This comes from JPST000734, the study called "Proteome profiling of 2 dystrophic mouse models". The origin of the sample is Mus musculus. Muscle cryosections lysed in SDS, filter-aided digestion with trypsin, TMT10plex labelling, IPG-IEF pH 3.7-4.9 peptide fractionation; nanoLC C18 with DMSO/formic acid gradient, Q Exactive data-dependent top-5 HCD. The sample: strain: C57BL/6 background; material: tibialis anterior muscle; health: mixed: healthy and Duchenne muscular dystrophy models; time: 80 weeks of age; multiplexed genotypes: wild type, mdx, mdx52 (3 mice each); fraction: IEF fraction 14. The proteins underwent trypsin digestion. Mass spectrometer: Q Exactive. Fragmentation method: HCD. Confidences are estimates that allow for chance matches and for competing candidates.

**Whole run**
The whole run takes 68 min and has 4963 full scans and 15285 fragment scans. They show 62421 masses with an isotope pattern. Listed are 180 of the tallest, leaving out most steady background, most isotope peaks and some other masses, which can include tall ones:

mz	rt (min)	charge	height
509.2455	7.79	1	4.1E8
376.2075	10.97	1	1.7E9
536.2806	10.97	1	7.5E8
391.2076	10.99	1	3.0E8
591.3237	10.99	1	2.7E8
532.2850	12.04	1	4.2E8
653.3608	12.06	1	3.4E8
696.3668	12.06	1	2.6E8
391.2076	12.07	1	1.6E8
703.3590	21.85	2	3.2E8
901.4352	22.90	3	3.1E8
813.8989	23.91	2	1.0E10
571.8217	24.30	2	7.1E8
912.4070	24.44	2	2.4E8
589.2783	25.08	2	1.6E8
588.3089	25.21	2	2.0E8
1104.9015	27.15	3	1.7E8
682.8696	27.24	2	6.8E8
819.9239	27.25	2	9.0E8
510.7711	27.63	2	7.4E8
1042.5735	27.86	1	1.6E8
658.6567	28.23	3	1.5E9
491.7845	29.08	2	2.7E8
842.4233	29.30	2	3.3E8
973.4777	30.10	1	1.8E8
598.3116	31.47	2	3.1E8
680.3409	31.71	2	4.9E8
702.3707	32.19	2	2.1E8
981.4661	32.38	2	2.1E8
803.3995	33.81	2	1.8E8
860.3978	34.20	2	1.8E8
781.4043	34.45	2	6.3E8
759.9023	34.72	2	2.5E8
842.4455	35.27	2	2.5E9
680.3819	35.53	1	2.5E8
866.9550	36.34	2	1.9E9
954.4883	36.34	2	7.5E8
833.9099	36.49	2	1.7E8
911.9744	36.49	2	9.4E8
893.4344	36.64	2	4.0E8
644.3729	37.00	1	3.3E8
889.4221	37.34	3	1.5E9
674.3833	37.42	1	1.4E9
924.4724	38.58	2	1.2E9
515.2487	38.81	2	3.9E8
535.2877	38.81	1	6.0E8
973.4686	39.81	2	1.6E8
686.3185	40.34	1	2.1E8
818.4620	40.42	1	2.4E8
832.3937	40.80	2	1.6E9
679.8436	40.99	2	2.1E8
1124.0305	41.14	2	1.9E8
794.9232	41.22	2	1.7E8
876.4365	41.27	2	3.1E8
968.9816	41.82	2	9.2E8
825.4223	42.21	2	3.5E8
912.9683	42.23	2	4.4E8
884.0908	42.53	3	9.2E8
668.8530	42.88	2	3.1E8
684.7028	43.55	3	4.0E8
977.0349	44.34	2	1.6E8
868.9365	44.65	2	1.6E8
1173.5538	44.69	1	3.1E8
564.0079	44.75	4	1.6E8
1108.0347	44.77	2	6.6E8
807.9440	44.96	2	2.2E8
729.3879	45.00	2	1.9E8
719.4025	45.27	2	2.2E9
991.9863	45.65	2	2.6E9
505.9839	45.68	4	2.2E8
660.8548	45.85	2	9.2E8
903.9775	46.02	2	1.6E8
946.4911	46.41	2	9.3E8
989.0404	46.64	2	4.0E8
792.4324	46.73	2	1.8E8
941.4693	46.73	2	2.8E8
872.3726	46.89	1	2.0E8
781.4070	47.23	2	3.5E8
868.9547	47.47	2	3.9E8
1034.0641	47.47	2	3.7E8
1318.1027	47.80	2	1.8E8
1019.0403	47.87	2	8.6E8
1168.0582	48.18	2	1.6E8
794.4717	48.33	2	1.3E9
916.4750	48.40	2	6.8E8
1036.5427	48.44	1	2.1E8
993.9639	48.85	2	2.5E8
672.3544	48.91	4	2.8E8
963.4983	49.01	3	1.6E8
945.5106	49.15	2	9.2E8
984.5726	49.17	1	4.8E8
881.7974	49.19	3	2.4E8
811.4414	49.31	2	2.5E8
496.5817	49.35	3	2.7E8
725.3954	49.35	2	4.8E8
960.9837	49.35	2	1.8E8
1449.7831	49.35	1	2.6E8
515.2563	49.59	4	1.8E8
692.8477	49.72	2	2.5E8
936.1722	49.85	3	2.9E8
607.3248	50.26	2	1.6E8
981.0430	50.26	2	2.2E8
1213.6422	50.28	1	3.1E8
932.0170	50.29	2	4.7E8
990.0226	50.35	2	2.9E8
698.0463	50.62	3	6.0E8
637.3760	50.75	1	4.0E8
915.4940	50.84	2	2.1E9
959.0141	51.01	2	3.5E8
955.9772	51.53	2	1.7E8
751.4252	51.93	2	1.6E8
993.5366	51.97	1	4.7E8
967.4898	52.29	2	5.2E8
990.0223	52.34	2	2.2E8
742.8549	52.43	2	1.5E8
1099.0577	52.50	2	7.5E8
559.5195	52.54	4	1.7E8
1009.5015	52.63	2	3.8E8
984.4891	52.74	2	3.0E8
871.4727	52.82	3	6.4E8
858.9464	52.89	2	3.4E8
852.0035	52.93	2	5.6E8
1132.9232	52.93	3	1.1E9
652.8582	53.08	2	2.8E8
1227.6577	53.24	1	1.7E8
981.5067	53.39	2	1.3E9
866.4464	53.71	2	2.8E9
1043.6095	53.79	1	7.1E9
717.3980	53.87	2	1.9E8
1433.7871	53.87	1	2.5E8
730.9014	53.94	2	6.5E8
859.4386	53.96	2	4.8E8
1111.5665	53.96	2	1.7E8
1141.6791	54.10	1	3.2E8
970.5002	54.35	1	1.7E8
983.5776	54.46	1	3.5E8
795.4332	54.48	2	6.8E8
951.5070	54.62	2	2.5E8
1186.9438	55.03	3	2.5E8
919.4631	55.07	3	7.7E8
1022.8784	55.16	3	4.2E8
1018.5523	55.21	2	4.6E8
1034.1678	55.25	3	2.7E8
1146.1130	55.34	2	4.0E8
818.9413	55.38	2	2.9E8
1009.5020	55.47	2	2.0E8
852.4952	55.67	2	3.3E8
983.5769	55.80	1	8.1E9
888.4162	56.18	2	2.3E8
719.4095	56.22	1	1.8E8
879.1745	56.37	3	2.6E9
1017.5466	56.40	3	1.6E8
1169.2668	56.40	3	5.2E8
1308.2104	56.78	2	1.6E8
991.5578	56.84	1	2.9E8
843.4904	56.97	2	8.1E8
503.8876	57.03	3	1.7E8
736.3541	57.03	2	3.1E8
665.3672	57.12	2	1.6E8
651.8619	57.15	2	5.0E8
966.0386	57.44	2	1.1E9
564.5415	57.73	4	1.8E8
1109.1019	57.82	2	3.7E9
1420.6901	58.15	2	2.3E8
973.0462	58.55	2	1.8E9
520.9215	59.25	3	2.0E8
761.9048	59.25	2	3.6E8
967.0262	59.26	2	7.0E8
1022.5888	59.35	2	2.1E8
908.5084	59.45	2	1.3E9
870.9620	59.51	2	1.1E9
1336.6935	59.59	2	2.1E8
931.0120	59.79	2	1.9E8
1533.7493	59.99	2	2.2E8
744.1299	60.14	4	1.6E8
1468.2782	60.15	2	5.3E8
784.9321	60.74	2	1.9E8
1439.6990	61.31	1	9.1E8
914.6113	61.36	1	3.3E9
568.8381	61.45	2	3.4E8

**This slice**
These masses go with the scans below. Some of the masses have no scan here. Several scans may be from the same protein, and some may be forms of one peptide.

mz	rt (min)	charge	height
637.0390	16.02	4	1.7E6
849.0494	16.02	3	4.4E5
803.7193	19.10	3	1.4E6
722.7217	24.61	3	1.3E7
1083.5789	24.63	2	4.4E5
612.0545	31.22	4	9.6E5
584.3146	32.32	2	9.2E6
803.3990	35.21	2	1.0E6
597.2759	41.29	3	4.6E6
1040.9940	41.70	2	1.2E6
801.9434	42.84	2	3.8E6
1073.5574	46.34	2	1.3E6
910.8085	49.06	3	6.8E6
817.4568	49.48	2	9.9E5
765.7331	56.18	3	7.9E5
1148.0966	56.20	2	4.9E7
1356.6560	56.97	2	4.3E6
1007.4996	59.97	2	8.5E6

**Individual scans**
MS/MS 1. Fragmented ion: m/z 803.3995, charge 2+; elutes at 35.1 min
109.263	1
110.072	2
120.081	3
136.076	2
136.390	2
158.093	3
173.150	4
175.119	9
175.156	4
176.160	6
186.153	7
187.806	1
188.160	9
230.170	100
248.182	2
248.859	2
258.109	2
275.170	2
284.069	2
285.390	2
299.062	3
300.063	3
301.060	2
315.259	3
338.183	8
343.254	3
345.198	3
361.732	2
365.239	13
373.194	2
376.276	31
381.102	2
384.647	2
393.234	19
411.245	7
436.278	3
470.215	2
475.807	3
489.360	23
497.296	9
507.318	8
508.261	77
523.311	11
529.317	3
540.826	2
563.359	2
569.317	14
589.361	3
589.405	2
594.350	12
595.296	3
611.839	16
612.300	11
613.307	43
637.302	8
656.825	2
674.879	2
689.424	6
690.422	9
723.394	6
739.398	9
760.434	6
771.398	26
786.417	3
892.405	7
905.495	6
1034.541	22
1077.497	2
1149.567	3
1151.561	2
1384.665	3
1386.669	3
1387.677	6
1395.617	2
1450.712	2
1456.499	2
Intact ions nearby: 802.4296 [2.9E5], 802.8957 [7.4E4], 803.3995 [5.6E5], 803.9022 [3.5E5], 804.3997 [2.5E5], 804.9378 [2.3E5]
Fragment assignments:
136.08: imm. Y
230.17: whole tag
365.24: a1
376.28: y1
393.23: b1
507.32: y2
508.26: b2
594.35: y3
637.30: b3
723.39: y4
771.40: p-64^2
905.50: y6-64
1034.54: y7-64
1149.57: y8-64
Leading candidate: (tmt)-YDEM(ox)VESMK(tmt)
Reliability: secure, 99%
Alternative assignments: none

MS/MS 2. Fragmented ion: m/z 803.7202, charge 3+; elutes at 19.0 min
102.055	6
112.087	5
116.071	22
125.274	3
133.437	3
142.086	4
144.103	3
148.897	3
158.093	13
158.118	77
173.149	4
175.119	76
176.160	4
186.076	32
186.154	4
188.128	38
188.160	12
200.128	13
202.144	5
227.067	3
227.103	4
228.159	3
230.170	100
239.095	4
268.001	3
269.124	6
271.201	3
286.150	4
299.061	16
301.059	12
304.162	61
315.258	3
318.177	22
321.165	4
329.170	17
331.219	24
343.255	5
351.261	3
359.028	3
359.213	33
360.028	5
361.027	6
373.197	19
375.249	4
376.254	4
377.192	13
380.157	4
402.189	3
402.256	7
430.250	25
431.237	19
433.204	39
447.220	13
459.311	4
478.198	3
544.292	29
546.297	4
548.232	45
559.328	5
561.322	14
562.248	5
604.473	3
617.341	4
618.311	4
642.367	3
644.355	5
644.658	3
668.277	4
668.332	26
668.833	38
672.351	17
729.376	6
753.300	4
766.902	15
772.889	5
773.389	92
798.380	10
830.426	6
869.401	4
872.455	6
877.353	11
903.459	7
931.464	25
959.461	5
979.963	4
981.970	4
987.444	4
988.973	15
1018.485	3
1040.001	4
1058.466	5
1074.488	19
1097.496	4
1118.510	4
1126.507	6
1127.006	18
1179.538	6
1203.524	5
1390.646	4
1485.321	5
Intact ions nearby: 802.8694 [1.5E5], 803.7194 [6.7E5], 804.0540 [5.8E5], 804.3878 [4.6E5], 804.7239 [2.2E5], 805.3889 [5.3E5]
Fragment assignments:
102.06: imm. E
112.09: imm. R-17
158.09: y1-17
175.12: y1
230.17: whole tag
286.15: y2-18
304.16: y2
331.22: a1
359.21: b1
402.26: a2
430.25: b2
433.20: y3
544.29: b3
548.23: y4
644.36: a4
668.33: y9^2
668.83: y9^2 isotope
672.35: b4
729.38: b5
766.90: b10^2
830.43: b6
869.40: y13^2
877.35: y7
931.46: b13^2
959.46: b7
979.96: b14-18^2
988.97: b14^2
1074.49: b8
Leading candidate: (tmt)-EANQGTEDTK(tmt)AE(me)DDEER
Reliability: favoured, 65%
Alternative assignments: (tmt)-EANQGTEDTK(tmt)AED(me)DEER (outside chance, 15%)
The doubt is over which residue is modified.

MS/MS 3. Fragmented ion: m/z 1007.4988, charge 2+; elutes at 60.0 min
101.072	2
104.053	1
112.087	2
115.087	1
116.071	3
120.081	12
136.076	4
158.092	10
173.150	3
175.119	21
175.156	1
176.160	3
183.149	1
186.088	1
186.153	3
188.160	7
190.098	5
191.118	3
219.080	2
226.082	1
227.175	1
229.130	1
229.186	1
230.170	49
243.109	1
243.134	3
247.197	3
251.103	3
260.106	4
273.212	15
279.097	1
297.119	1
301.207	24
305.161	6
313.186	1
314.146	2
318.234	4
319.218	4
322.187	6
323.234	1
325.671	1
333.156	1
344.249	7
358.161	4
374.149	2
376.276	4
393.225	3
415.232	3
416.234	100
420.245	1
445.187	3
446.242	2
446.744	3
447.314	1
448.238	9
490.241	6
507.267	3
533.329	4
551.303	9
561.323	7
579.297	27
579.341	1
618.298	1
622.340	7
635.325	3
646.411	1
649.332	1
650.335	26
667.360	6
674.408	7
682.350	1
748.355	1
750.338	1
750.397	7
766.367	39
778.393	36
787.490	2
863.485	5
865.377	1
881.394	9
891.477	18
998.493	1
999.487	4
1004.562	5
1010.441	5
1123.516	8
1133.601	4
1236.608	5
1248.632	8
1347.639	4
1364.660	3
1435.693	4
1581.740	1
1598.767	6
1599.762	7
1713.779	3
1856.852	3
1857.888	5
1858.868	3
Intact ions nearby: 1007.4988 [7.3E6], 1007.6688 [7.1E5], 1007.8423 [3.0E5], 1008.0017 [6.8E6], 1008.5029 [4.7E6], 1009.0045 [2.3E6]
Fragment assignments:
101.07: imm. Q
104.05: imm. M
112.09: imm. R-17
120.08: imm. F
136.08: imm. Y
158.09: y1-17
175.12: y1
186.09: int. NA
227.18: int. LL
230.17: whole tag
243.11: int. QN
243.13: int. LE
251.10: int. DY-28
260.11: int. MQ
273.21: a1
279.10: int. DY
301.21: b1
305.16: y2-17
313.19: int. AQL
314.15: int. QNA
322.19: y2
333.16: int. NAF
358.16: int. LED
374.15: int. MQN
393.23: y3
416.23: b2
445.19: int. MQNA
490.24: y4-17
507.27: y4
551.30: a3
579.30: b3
618.30: y5-17
622.34: a4
635.33: y5
650.34: b4
750.40: a5
766.37: y6
778.39: b5
863.49: a6
881.39: y7
891.48: b6
998.49: p-18^2
1004.56: b7
1010.44: y8
1123.52: y9
1133.60: b8
1236.61: y10
1248.63: b9
1347.64: y11-17
1364.66: y11
1435.69: y12
1581.74: y13-17
1598.77: y13
1599.76: y13 isotope
1713.78: y14
Leading candidate: (tmt)-ADYAQLLEDMQNAFR
Reliability: secure, 99%
Alternative assignments: none

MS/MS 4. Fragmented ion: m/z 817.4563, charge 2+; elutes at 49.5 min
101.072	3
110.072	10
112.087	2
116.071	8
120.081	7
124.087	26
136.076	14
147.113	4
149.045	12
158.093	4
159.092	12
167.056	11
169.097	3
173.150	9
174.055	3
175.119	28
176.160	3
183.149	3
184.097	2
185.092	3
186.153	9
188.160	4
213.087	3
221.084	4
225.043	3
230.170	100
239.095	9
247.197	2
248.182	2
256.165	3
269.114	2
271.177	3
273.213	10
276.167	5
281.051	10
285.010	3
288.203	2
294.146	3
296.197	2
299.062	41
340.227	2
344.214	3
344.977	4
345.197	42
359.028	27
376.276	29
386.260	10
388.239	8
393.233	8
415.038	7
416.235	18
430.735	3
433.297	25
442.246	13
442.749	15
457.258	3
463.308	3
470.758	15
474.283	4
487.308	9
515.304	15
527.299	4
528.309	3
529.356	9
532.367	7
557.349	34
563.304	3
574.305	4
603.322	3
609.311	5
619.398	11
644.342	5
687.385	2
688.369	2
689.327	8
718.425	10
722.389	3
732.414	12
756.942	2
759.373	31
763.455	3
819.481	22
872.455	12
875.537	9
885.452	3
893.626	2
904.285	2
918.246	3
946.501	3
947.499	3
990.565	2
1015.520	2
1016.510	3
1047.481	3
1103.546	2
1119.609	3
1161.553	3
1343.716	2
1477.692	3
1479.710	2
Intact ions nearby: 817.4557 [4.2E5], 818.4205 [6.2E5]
Fragment assignments:
230.17: whole tag
345.20: b1
376.28: y1
388.24: a2
416.24: b2
433.30: y2
487.31: a3
515.30: b3
532.37: y3
619.40: y4
644.34: b4
759.37: b5
872.46: b6
875.54: y6
990.57: y7
1015.52: b7
1119.61: y8
Leading candidate: (tmt)-DAVEDLE(me)SVGK(tmt)
Reliability: probable, 90%
Alternative assignments: none

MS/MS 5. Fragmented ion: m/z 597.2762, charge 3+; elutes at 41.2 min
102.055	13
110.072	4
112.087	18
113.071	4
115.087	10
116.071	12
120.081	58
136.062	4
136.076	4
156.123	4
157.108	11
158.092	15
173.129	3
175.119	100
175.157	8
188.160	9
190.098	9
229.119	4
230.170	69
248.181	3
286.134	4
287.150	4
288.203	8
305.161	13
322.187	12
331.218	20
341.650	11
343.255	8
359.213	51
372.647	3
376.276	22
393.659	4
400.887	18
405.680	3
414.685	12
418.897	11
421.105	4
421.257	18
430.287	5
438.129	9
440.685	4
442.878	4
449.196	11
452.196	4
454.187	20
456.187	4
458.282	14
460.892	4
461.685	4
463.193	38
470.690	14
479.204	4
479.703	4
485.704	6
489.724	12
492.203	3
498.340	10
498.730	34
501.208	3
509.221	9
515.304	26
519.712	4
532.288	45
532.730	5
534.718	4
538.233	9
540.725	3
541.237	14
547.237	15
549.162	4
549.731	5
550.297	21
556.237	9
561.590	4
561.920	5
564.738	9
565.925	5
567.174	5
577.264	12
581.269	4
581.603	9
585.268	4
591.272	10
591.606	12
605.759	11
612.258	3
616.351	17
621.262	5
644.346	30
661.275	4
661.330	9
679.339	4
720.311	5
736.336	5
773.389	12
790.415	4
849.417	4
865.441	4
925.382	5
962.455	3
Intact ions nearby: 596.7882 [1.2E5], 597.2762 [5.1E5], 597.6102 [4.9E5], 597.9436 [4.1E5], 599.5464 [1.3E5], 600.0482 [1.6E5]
Fragment assignments: no assignments
Leading candidate: no confident match

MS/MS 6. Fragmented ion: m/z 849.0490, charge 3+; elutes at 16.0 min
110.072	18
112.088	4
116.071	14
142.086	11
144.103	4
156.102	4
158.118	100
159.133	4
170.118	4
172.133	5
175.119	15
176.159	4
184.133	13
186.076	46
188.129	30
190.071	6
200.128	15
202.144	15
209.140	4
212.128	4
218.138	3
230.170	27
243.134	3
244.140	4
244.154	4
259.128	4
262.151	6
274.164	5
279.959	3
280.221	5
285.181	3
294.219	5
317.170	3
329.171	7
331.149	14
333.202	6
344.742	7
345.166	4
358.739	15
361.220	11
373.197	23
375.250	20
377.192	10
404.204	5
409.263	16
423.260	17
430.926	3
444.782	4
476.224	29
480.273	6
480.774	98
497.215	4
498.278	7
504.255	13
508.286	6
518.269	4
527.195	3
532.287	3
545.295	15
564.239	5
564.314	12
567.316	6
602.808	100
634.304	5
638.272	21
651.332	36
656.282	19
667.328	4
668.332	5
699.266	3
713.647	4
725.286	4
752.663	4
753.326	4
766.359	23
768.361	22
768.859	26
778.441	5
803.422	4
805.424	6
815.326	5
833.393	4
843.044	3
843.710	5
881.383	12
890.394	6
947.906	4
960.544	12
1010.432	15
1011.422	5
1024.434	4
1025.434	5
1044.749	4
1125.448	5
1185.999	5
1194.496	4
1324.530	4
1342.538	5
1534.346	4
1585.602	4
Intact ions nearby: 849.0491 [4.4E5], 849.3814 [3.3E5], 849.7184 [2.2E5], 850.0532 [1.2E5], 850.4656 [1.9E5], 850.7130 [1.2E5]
Fragment assignments:
110.07: imm. H
112.09: imm. R-17
175.12: y1
230.17: whole tag
244.14: y2-18
262.15: y2
294.22: b1^2
358.74: b2^2
361.22: y3
423.26: b3^2
480.27: y4-18
480.77: b4^2
498.28: y4
545.30: b5^2
602.81: b6^2
634.30: y5-17
651.33: y5
667.33: b7^2
766.36: y6
768.36: b9^2
768.86: b9^2 isotope
843.04: p-18^3
881.38: y7
890.39: b11^2
947.91: b12^2
960.54: b4
1010.43: y8
1024.43: b13^2
1125.45: y9
1585.60: y13
Leading candidate: (tmt)-K(tmt)EEDEDESDEDDH(ox)HVSR
Reliability: probable, 90%
Alternative assignments: none

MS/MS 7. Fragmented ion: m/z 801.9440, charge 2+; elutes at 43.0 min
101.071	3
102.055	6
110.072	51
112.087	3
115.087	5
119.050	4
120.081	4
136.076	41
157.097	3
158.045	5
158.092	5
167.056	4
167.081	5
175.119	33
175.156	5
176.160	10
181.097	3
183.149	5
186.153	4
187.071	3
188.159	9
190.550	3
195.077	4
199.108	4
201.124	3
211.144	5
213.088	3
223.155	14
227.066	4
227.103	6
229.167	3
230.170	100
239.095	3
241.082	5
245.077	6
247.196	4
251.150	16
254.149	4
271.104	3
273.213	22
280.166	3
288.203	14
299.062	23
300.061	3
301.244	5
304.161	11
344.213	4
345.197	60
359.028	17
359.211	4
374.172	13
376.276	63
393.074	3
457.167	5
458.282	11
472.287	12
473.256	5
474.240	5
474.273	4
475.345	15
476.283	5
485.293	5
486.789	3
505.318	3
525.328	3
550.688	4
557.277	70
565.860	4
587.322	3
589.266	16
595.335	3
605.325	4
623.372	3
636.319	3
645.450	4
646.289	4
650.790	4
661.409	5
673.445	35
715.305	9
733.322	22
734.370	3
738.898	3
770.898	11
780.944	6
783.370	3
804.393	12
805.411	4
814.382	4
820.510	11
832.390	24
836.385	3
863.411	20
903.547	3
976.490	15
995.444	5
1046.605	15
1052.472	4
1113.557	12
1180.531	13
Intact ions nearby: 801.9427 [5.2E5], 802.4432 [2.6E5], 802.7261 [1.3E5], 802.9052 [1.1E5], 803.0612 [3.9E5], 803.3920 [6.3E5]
Fragment assignments:
102.06: imm. E
120.08: imm. F
230.17: whole tag
345.20: b1
374.17: int. PEF
376.28: y1
475.35: y2
557.28: b3
636.32: b4-18
673.45: y4
783.37: b5
820.51: y5
1046.61: y7
Leading candidate: (tmt)-DPDPEFPTVK(tmt)
Reliability: secure, 99%
Alternative assignments: none

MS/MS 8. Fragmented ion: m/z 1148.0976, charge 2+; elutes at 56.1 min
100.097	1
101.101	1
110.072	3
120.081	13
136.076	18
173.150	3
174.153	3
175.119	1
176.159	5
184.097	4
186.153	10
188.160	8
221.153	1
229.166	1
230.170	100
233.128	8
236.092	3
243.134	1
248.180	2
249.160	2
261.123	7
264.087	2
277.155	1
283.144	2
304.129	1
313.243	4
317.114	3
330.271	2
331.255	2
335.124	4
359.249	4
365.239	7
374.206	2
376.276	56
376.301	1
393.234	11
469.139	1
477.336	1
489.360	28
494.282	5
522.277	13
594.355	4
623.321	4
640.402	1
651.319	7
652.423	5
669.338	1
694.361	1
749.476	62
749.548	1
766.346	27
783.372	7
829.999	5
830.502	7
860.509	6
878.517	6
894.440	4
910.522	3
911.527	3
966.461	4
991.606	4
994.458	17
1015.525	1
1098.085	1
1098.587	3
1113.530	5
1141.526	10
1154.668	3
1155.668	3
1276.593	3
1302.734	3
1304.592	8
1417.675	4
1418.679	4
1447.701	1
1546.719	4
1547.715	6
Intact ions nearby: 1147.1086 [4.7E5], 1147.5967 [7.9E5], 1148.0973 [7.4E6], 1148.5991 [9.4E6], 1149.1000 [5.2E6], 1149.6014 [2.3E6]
Fragment assignments:
120.08: imm. F
136.08: imm. Y
230.17: whole tag
233.13: int. PY-28
243.13: int. LE
249.16: int. YL-28
261.12: int. PY
277.16: int. YL
359.25: y1-17
365.24: a1
374.21: int. PYL
376.28: y1
393.23: b1
489.36: y2
494.28: a2
522.28: b2
623.32: a3
651.32: b3
652.42: y3
749.48: y4
766.35: b4
860.51: y5-18
878.52: y5
966.46: a5
991.61: y6
994.46: b5
1113.53: a6
1141.53: b6
1154.67: y7
1155.67: y7 isotope
1276.59: a7
1304.59: b7
1417.68: b8
1418.68: b8 isotope
1546.72: b9
1547.72: b9 isotope
Leading candidate: (tmt)-YEEDK(succ)FYLEPYLK(tmt)
Reliability: probable, 90%
Alternative assignments: none

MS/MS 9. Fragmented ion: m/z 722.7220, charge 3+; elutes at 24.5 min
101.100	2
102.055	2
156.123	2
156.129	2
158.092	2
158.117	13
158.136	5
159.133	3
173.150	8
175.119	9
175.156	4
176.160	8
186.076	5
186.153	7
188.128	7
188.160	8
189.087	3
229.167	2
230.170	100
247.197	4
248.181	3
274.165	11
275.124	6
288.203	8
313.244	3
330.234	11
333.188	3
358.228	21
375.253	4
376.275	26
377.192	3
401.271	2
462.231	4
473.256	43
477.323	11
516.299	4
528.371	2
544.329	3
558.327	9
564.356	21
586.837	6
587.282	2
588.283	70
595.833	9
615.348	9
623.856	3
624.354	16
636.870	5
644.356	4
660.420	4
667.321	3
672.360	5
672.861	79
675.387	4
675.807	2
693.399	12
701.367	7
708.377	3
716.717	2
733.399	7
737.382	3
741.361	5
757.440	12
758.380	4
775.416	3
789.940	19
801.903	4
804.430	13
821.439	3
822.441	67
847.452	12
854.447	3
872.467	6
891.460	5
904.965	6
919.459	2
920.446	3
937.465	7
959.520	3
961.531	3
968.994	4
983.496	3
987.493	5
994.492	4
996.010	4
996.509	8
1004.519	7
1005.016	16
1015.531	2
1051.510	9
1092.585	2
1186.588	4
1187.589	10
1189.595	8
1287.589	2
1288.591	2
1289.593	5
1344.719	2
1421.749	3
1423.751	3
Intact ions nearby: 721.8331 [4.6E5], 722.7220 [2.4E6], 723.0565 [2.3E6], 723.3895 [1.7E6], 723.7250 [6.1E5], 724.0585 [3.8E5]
Fragment assignments:
102.06: imm. E
189.09: int. ST
230.17: whole tag
274.17: y3-17^2
330.23: a1
358.23: b1
376.28: y1
473.26: b2
477.32: y2
528.37: int. LGK(tmt)
558.33: b6^2
564.36: y3
586.84: b7^2
588.28: b3
615.35: b8^2
672.86: b9^2
675.39: y4-18
693.40: y4
701.37: b4
716.72: p-18^3
733.40: y10^2
737.38: b10^2
741.36: b5-17
789.94: y11^2
801.90: b11^2
804.43: y5-18
822.44: y5
847.45: y12^2
904.97: y13^2
919.46: y6-18
920.45: y6-17
937.47: y6
994.49: y7
1051.51: y8
1344.72: b9
Leading candidate: (tmt)-QDDLGK(tmt)GGN(deam)EESTK(tmt)
Reliability: secure, 99%
Alternative assignments: none

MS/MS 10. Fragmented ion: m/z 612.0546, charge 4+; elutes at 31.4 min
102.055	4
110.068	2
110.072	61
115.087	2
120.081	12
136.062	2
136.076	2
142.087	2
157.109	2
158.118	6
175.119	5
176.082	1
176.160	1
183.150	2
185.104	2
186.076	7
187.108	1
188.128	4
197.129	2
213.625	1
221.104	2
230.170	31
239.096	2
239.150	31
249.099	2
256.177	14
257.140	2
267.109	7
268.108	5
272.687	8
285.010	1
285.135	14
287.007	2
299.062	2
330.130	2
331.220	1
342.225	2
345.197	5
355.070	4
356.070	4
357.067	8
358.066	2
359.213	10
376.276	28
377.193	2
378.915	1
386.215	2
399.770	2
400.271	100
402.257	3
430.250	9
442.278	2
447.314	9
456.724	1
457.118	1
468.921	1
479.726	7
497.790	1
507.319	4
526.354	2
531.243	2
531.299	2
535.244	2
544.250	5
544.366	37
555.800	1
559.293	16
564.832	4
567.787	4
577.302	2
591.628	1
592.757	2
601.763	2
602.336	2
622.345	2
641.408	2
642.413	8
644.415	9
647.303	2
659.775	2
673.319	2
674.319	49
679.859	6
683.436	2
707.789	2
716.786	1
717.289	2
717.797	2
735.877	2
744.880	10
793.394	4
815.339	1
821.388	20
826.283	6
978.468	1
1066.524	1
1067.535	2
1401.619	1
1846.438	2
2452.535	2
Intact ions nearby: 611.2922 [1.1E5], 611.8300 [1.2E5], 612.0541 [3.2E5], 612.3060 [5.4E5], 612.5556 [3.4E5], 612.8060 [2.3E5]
Fragment assignments:
102.06: imm. E
110.07: imm. H
120.08: imm. F
230.17: whole tag
249.10: int. HE-18
256.18: int. VR
257.14: int. FH-28
267.11: int. HE
272.69: y3^2
285.14: int. FH
330.13: int. DDV
331.22: a1
342.23: y4-17^2
359.21: b1
376.28: y1
400.27: y5^2
402.26: a2
430.25: b2
447.31: y2
479.73: b6^2
507.32: y7^2
526.35: y3-18
531.30: a3
535.24: b7-18^2
544.25: b7^2
544.37: y3
559.29: b3
564.83: y8^2
592.76: b8-18^2
601.76: b8^2
622.35: y9^2
674.32: b4
679.86: y10^2
683.44: y4-17
707.79: b10-18^2
716.79: b10^2
717.29: b10^2 isotope
717.80: b10^2 2nd isotope
793.39: a5
821.39: b5
Leading candidate: (tmt)-EAEN(deam)FHEDDDVDVRPAK(tmt)
Reliability: secure, 99%
Alternative assignments: none

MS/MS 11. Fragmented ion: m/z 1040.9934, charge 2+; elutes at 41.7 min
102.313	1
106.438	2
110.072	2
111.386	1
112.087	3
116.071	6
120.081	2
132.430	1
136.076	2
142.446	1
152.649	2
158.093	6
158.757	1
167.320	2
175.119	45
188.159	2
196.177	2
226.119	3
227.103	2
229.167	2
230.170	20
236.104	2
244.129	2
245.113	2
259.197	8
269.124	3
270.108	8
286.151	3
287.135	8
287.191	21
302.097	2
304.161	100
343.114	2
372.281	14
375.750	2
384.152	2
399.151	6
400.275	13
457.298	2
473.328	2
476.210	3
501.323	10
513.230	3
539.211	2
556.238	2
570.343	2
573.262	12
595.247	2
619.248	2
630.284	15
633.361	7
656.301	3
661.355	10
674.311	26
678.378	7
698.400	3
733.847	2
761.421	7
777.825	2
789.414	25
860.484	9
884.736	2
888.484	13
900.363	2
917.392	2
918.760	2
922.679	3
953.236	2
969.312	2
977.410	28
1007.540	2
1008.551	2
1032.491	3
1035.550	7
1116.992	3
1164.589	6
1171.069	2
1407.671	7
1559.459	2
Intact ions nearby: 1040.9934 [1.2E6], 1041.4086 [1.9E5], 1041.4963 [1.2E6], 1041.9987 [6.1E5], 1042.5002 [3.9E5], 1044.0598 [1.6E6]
Fragment assignments:
112.09: imm. R-17
120.08: imm. F
158.09: y1-17
175.12: y1
230.17: whole tag
259.20: a1
270.11: int. PGD
286.15: y2-18
287.14: y2-17
287.19: b1
302.10: int. GDE
304.16: y2
372.28: a2
399.15: int. PGDE
400.28: b2
473.33: a3
476.21: y4
501.32: b3
556.24: y5-17
573.26: y5
633.36: a4
656.30: y6-18
661.36: b4
674.31: y6
761.42: a5
789.41: b5
860.48: a6
888.48: b6
900.36: y8-17
917.39: y8
1035.55: b7
1164.59: b8
1407.67: b10
Leading candidate: (tmt)-GLTC(cam)QVFEQDTPGDER
Reliability: secure, 99%
Alternative assignments: none

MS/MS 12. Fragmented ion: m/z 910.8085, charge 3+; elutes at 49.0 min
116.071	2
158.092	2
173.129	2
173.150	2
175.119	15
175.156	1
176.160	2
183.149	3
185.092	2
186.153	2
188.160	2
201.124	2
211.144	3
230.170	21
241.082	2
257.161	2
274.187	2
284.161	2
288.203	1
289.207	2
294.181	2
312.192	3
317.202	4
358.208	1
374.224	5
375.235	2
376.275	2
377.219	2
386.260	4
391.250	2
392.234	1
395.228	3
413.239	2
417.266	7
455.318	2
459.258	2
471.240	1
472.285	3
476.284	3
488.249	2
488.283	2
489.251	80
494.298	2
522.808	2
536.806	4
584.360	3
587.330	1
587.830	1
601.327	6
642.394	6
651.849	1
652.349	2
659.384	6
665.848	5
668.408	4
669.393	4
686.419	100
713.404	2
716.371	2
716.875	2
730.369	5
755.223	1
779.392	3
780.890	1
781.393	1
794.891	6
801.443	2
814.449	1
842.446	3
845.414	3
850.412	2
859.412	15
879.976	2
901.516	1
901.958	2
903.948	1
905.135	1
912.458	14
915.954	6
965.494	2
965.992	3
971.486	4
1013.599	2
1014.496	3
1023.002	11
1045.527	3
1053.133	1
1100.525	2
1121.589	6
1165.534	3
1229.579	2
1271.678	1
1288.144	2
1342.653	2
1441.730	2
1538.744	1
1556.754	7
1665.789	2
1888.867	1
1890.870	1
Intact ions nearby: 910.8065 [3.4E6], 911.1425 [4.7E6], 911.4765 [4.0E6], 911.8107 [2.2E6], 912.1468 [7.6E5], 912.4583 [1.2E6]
Fragment assignments:
158.09: y1-17
173.13: int. TV-28
175.12: y1
183.15: int. PL-28
201.12: int. TV
211.14: int. PL
230.17: whole tag
257.16: y2-17
274.19: y2
289.21: a1
294.18: int. PLT-18
312.19: int. PLT
317.20: b1
358.21: y3-17
374.22: b2
375.24: y3
413.24: int. PLTT
455.32: int. PK(tmt)
459.26: y4-17
471.24: b3-18
472.29: b5^2
476.28: y4
489.25: b3
536.81: b6^2
584.36: int. PK(tmt)E
601.33: b7^2
665.85: b8^2
668.41: y6-18
669.39: y6-17
686.42: y6
713.40: int. PK(tmt)EE
730.37: b9^2
794.89: b10^2
801.44: y7
842.45: int. PK(tmt)EEE
850.41: b11-18^2
859.41: b11^2
905.14: p-17^3
915.95: b12^2
965.49: b13^2
965.99: b13^2 isotope
971.49: int. PK(tmt)EEEE
1013.60: y9
1014.50: b14-17^2
1023.00: b14^2
1121.59: y17^2
1271.68: y11
1441.73: b9-18
Leading candidate: (tmt)-SGDPK(tmt)EEEEEELVDPLTTVR
Reliability: secure, 99%
Alternative assignments: none

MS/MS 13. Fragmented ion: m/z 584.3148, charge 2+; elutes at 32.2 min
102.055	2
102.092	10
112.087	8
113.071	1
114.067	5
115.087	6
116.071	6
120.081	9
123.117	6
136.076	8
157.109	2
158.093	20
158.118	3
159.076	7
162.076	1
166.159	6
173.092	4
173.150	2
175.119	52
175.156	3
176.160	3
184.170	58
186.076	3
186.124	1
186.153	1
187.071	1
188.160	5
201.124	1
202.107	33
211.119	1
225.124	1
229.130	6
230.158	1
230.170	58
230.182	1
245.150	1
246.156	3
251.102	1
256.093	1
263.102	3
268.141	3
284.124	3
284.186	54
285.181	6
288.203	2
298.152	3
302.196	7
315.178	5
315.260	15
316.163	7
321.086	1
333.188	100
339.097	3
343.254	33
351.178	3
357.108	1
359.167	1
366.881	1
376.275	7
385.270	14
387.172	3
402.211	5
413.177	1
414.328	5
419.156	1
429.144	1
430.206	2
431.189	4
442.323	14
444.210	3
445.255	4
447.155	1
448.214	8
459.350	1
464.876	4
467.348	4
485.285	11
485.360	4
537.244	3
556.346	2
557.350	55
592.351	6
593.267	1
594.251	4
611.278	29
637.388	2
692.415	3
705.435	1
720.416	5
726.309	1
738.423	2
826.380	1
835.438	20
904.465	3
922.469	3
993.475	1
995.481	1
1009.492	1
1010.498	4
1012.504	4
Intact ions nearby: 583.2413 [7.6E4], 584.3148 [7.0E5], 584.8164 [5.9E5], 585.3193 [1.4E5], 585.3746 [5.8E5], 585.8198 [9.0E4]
Fragment assignments:
112.09: imm. R-17
136.08: imm. Y
157.11: y1-18
158.09: y1-17
159.08: int. SA
175.12: y1
229.13: y2-17
230.17: whole tag
246.16: y2
315.18: y3-18
315.26: a1
316.16: y3-17
333.19: y3
343.25: b1
414.33: a2
430.21: y4-18
431.19: y4-17
442.32: b2
448.21: y4
557.35: b3
593.27: y5-18
594.25: y5-17
611.28: y5
692.42: a4
720.42: b4
726.31: y6
835.44: b5
904.47: b6-18
922.47: b6
Leading candidate: (tmt)-LVDYDSAR
Reliability: secure, 99%
Alternative assignments: none

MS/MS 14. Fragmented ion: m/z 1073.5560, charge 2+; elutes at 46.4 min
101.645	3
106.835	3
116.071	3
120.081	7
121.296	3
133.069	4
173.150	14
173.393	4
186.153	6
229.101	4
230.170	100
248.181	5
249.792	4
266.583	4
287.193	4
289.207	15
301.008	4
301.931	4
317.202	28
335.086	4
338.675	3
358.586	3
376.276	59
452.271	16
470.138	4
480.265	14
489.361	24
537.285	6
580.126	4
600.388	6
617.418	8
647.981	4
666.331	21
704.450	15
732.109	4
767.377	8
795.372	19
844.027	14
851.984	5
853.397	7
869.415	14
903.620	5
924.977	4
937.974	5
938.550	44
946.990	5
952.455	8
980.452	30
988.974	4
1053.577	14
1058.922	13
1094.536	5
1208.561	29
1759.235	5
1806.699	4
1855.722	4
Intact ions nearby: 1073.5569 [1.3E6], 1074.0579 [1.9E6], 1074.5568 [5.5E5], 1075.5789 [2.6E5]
Fragment assignments:
120.08: imm. F
230.17: whole tag
289.21: a1
317.20: b1
376.28: y1
452.27: a2
480.27: b2
489.36: y2
537.29: b3
600.39: y3-17
617.42: y3
666.33: b4
704.45: y4
767.38: a5
795.37: b5
938.55: y6
952.46: a7
980.45: b7
1053.58: y7
1208.56: b9
Leading candidate: (tmt)-SYGEEGQLN(deam)SFSQLK(tmt)
Reliability: probable, 90%
Alternative assignments: none

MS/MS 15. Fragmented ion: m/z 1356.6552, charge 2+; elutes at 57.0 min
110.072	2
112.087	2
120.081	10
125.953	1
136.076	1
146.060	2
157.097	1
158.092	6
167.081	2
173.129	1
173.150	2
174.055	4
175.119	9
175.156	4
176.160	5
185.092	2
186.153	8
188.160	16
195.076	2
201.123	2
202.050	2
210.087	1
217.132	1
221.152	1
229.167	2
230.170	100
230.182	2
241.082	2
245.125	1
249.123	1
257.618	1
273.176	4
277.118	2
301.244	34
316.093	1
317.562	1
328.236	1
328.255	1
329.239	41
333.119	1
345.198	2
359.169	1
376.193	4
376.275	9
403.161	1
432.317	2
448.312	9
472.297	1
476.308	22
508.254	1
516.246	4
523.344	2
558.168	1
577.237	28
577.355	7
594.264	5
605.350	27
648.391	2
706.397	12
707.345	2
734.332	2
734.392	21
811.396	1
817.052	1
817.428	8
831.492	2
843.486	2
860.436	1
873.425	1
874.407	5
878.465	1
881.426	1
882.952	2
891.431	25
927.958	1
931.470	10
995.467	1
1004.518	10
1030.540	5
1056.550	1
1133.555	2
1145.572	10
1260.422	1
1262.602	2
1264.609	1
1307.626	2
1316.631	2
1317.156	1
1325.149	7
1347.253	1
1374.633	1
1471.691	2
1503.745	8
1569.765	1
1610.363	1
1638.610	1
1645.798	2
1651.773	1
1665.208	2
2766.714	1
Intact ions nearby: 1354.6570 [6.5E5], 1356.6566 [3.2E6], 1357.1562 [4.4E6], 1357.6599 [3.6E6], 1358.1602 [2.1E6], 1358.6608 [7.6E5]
Fragment assignments:
112.09: imm. R-17
120.08: imm. F
157.10: int. PS-28
158.09: y1-17
167.08: int. PS-18
173.13: int. SL-28
175.12: y1
185.09: int. PS
201.12: int. SL
230.17: whole tag
245.13: y2-17
249.12: int. FE-28
277.12: int. FE
301.24: a1
329.24: b1
333.12: int. W(diox)N
359.17: y3-17
376.19: y3
448.31: a2
476.31: b2
516.25: int. PSLW(diox)
577.24: y4-17
577.36: a3
594.26: y4
605.35: b3
706.40: a4
707.35: y5
734.39: b4
817.43: b5-64
873.43: y7-18
874.41: y7-17
881.43: b5
891.43: y7
931.47: b6-64
995.47: b6
1004.52: y8
1030.54: b7-64
1133.56: y9
1145.57: b8-64
1262.60: y10
1503.75: y12
Leading candidate: (tmt)-VFEEM(ox)NVDLQEELPSLW(diox)NSR
Reliability: probable, 90%
Alternative assignments: none

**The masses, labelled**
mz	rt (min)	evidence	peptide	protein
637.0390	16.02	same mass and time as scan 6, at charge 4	(tmt)-K(tmt)EEDEDESDEDDH(ox)HVSR	Hrc
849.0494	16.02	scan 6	(tmt)-K(tmt)EEDEDESDEDDH(ox)HVSR	Hrc
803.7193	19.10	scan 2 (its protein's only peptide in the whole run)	(tmt)-EANQGTEDTK(tmt)AE(me)DDEER (uncertain)	Klhl40, if the peptide is right (rests on one peptide)
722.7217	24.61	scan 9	(tmt)-QDDLGK(tmt)GGN(deam)EESTK(tmt)	Sod1
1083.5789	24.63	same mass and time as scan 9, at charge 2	(tmt)-QDDLGK(tmt)GGN(deam)EESTK(tmt)	Sod1
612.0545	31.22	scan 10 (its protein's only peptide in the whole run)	(tmt)-EAEN(deam)FHEDDDVDVRPAK(tmt)	Nexn (rests on one peptide)
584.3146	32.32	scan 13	(tmt)-LVDYDSAR	Bin1 (or a close relative)
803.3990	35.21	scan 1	(tmt)-YDEM(ox)VESMK(tmt)	Ywhae
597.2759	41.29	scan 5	unassigned	-
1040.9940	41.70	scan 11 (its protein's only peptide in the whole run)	(tmt)-GLTC(cam)QVFEQDTPGDER	Dock6 (rests on one peptide)
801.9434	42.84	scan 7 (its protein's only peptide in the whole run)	(tmt)-DPDPEFPTVK(tmt)	Pgm2 (rests on one peptide)
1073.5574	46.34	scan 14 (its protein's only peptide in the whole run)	(tmt)-SYGEEGQLN(deam)SFSQLK(tmt)	Semg1 (rests on one peptide)
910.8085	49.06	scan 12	(tmt)-SGDPK(tmt)EEEEEELVDPLTTVR	Uqcrh
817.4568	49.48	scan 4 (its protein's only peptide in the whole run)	(tmt)-DAVEDLE(me)SVGK(tmt)	DCD of Homo sapiens, a contaminant (rests on one peptide)
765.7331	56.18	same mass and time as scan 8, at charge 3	(tmt)-YEEDK(succ)FYLEPYLK(tmt)	Uqcrb
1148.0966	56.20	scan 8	(tmt)-YEEDK(succ)FYLEPYLK(tmt)	Uqcrb
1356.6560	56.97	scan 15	(tmt)-VFEEM(ox)NVDLQEELPSLW(diox)NSR	Bin1
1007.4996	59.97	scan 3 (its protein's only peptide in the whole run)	(tmt)-ADYAQLLEDMQNAFR	Atp6v1a (rests on one peptide)

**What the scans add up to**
- Scans 13 and 15: 2 peptides of Myc box-dependent-interacting protein 1 (Bin1, O08539). These scans cover residues 147-154 and 215-234 of its 588 residues. 1 of the peptides could also come from a close relative.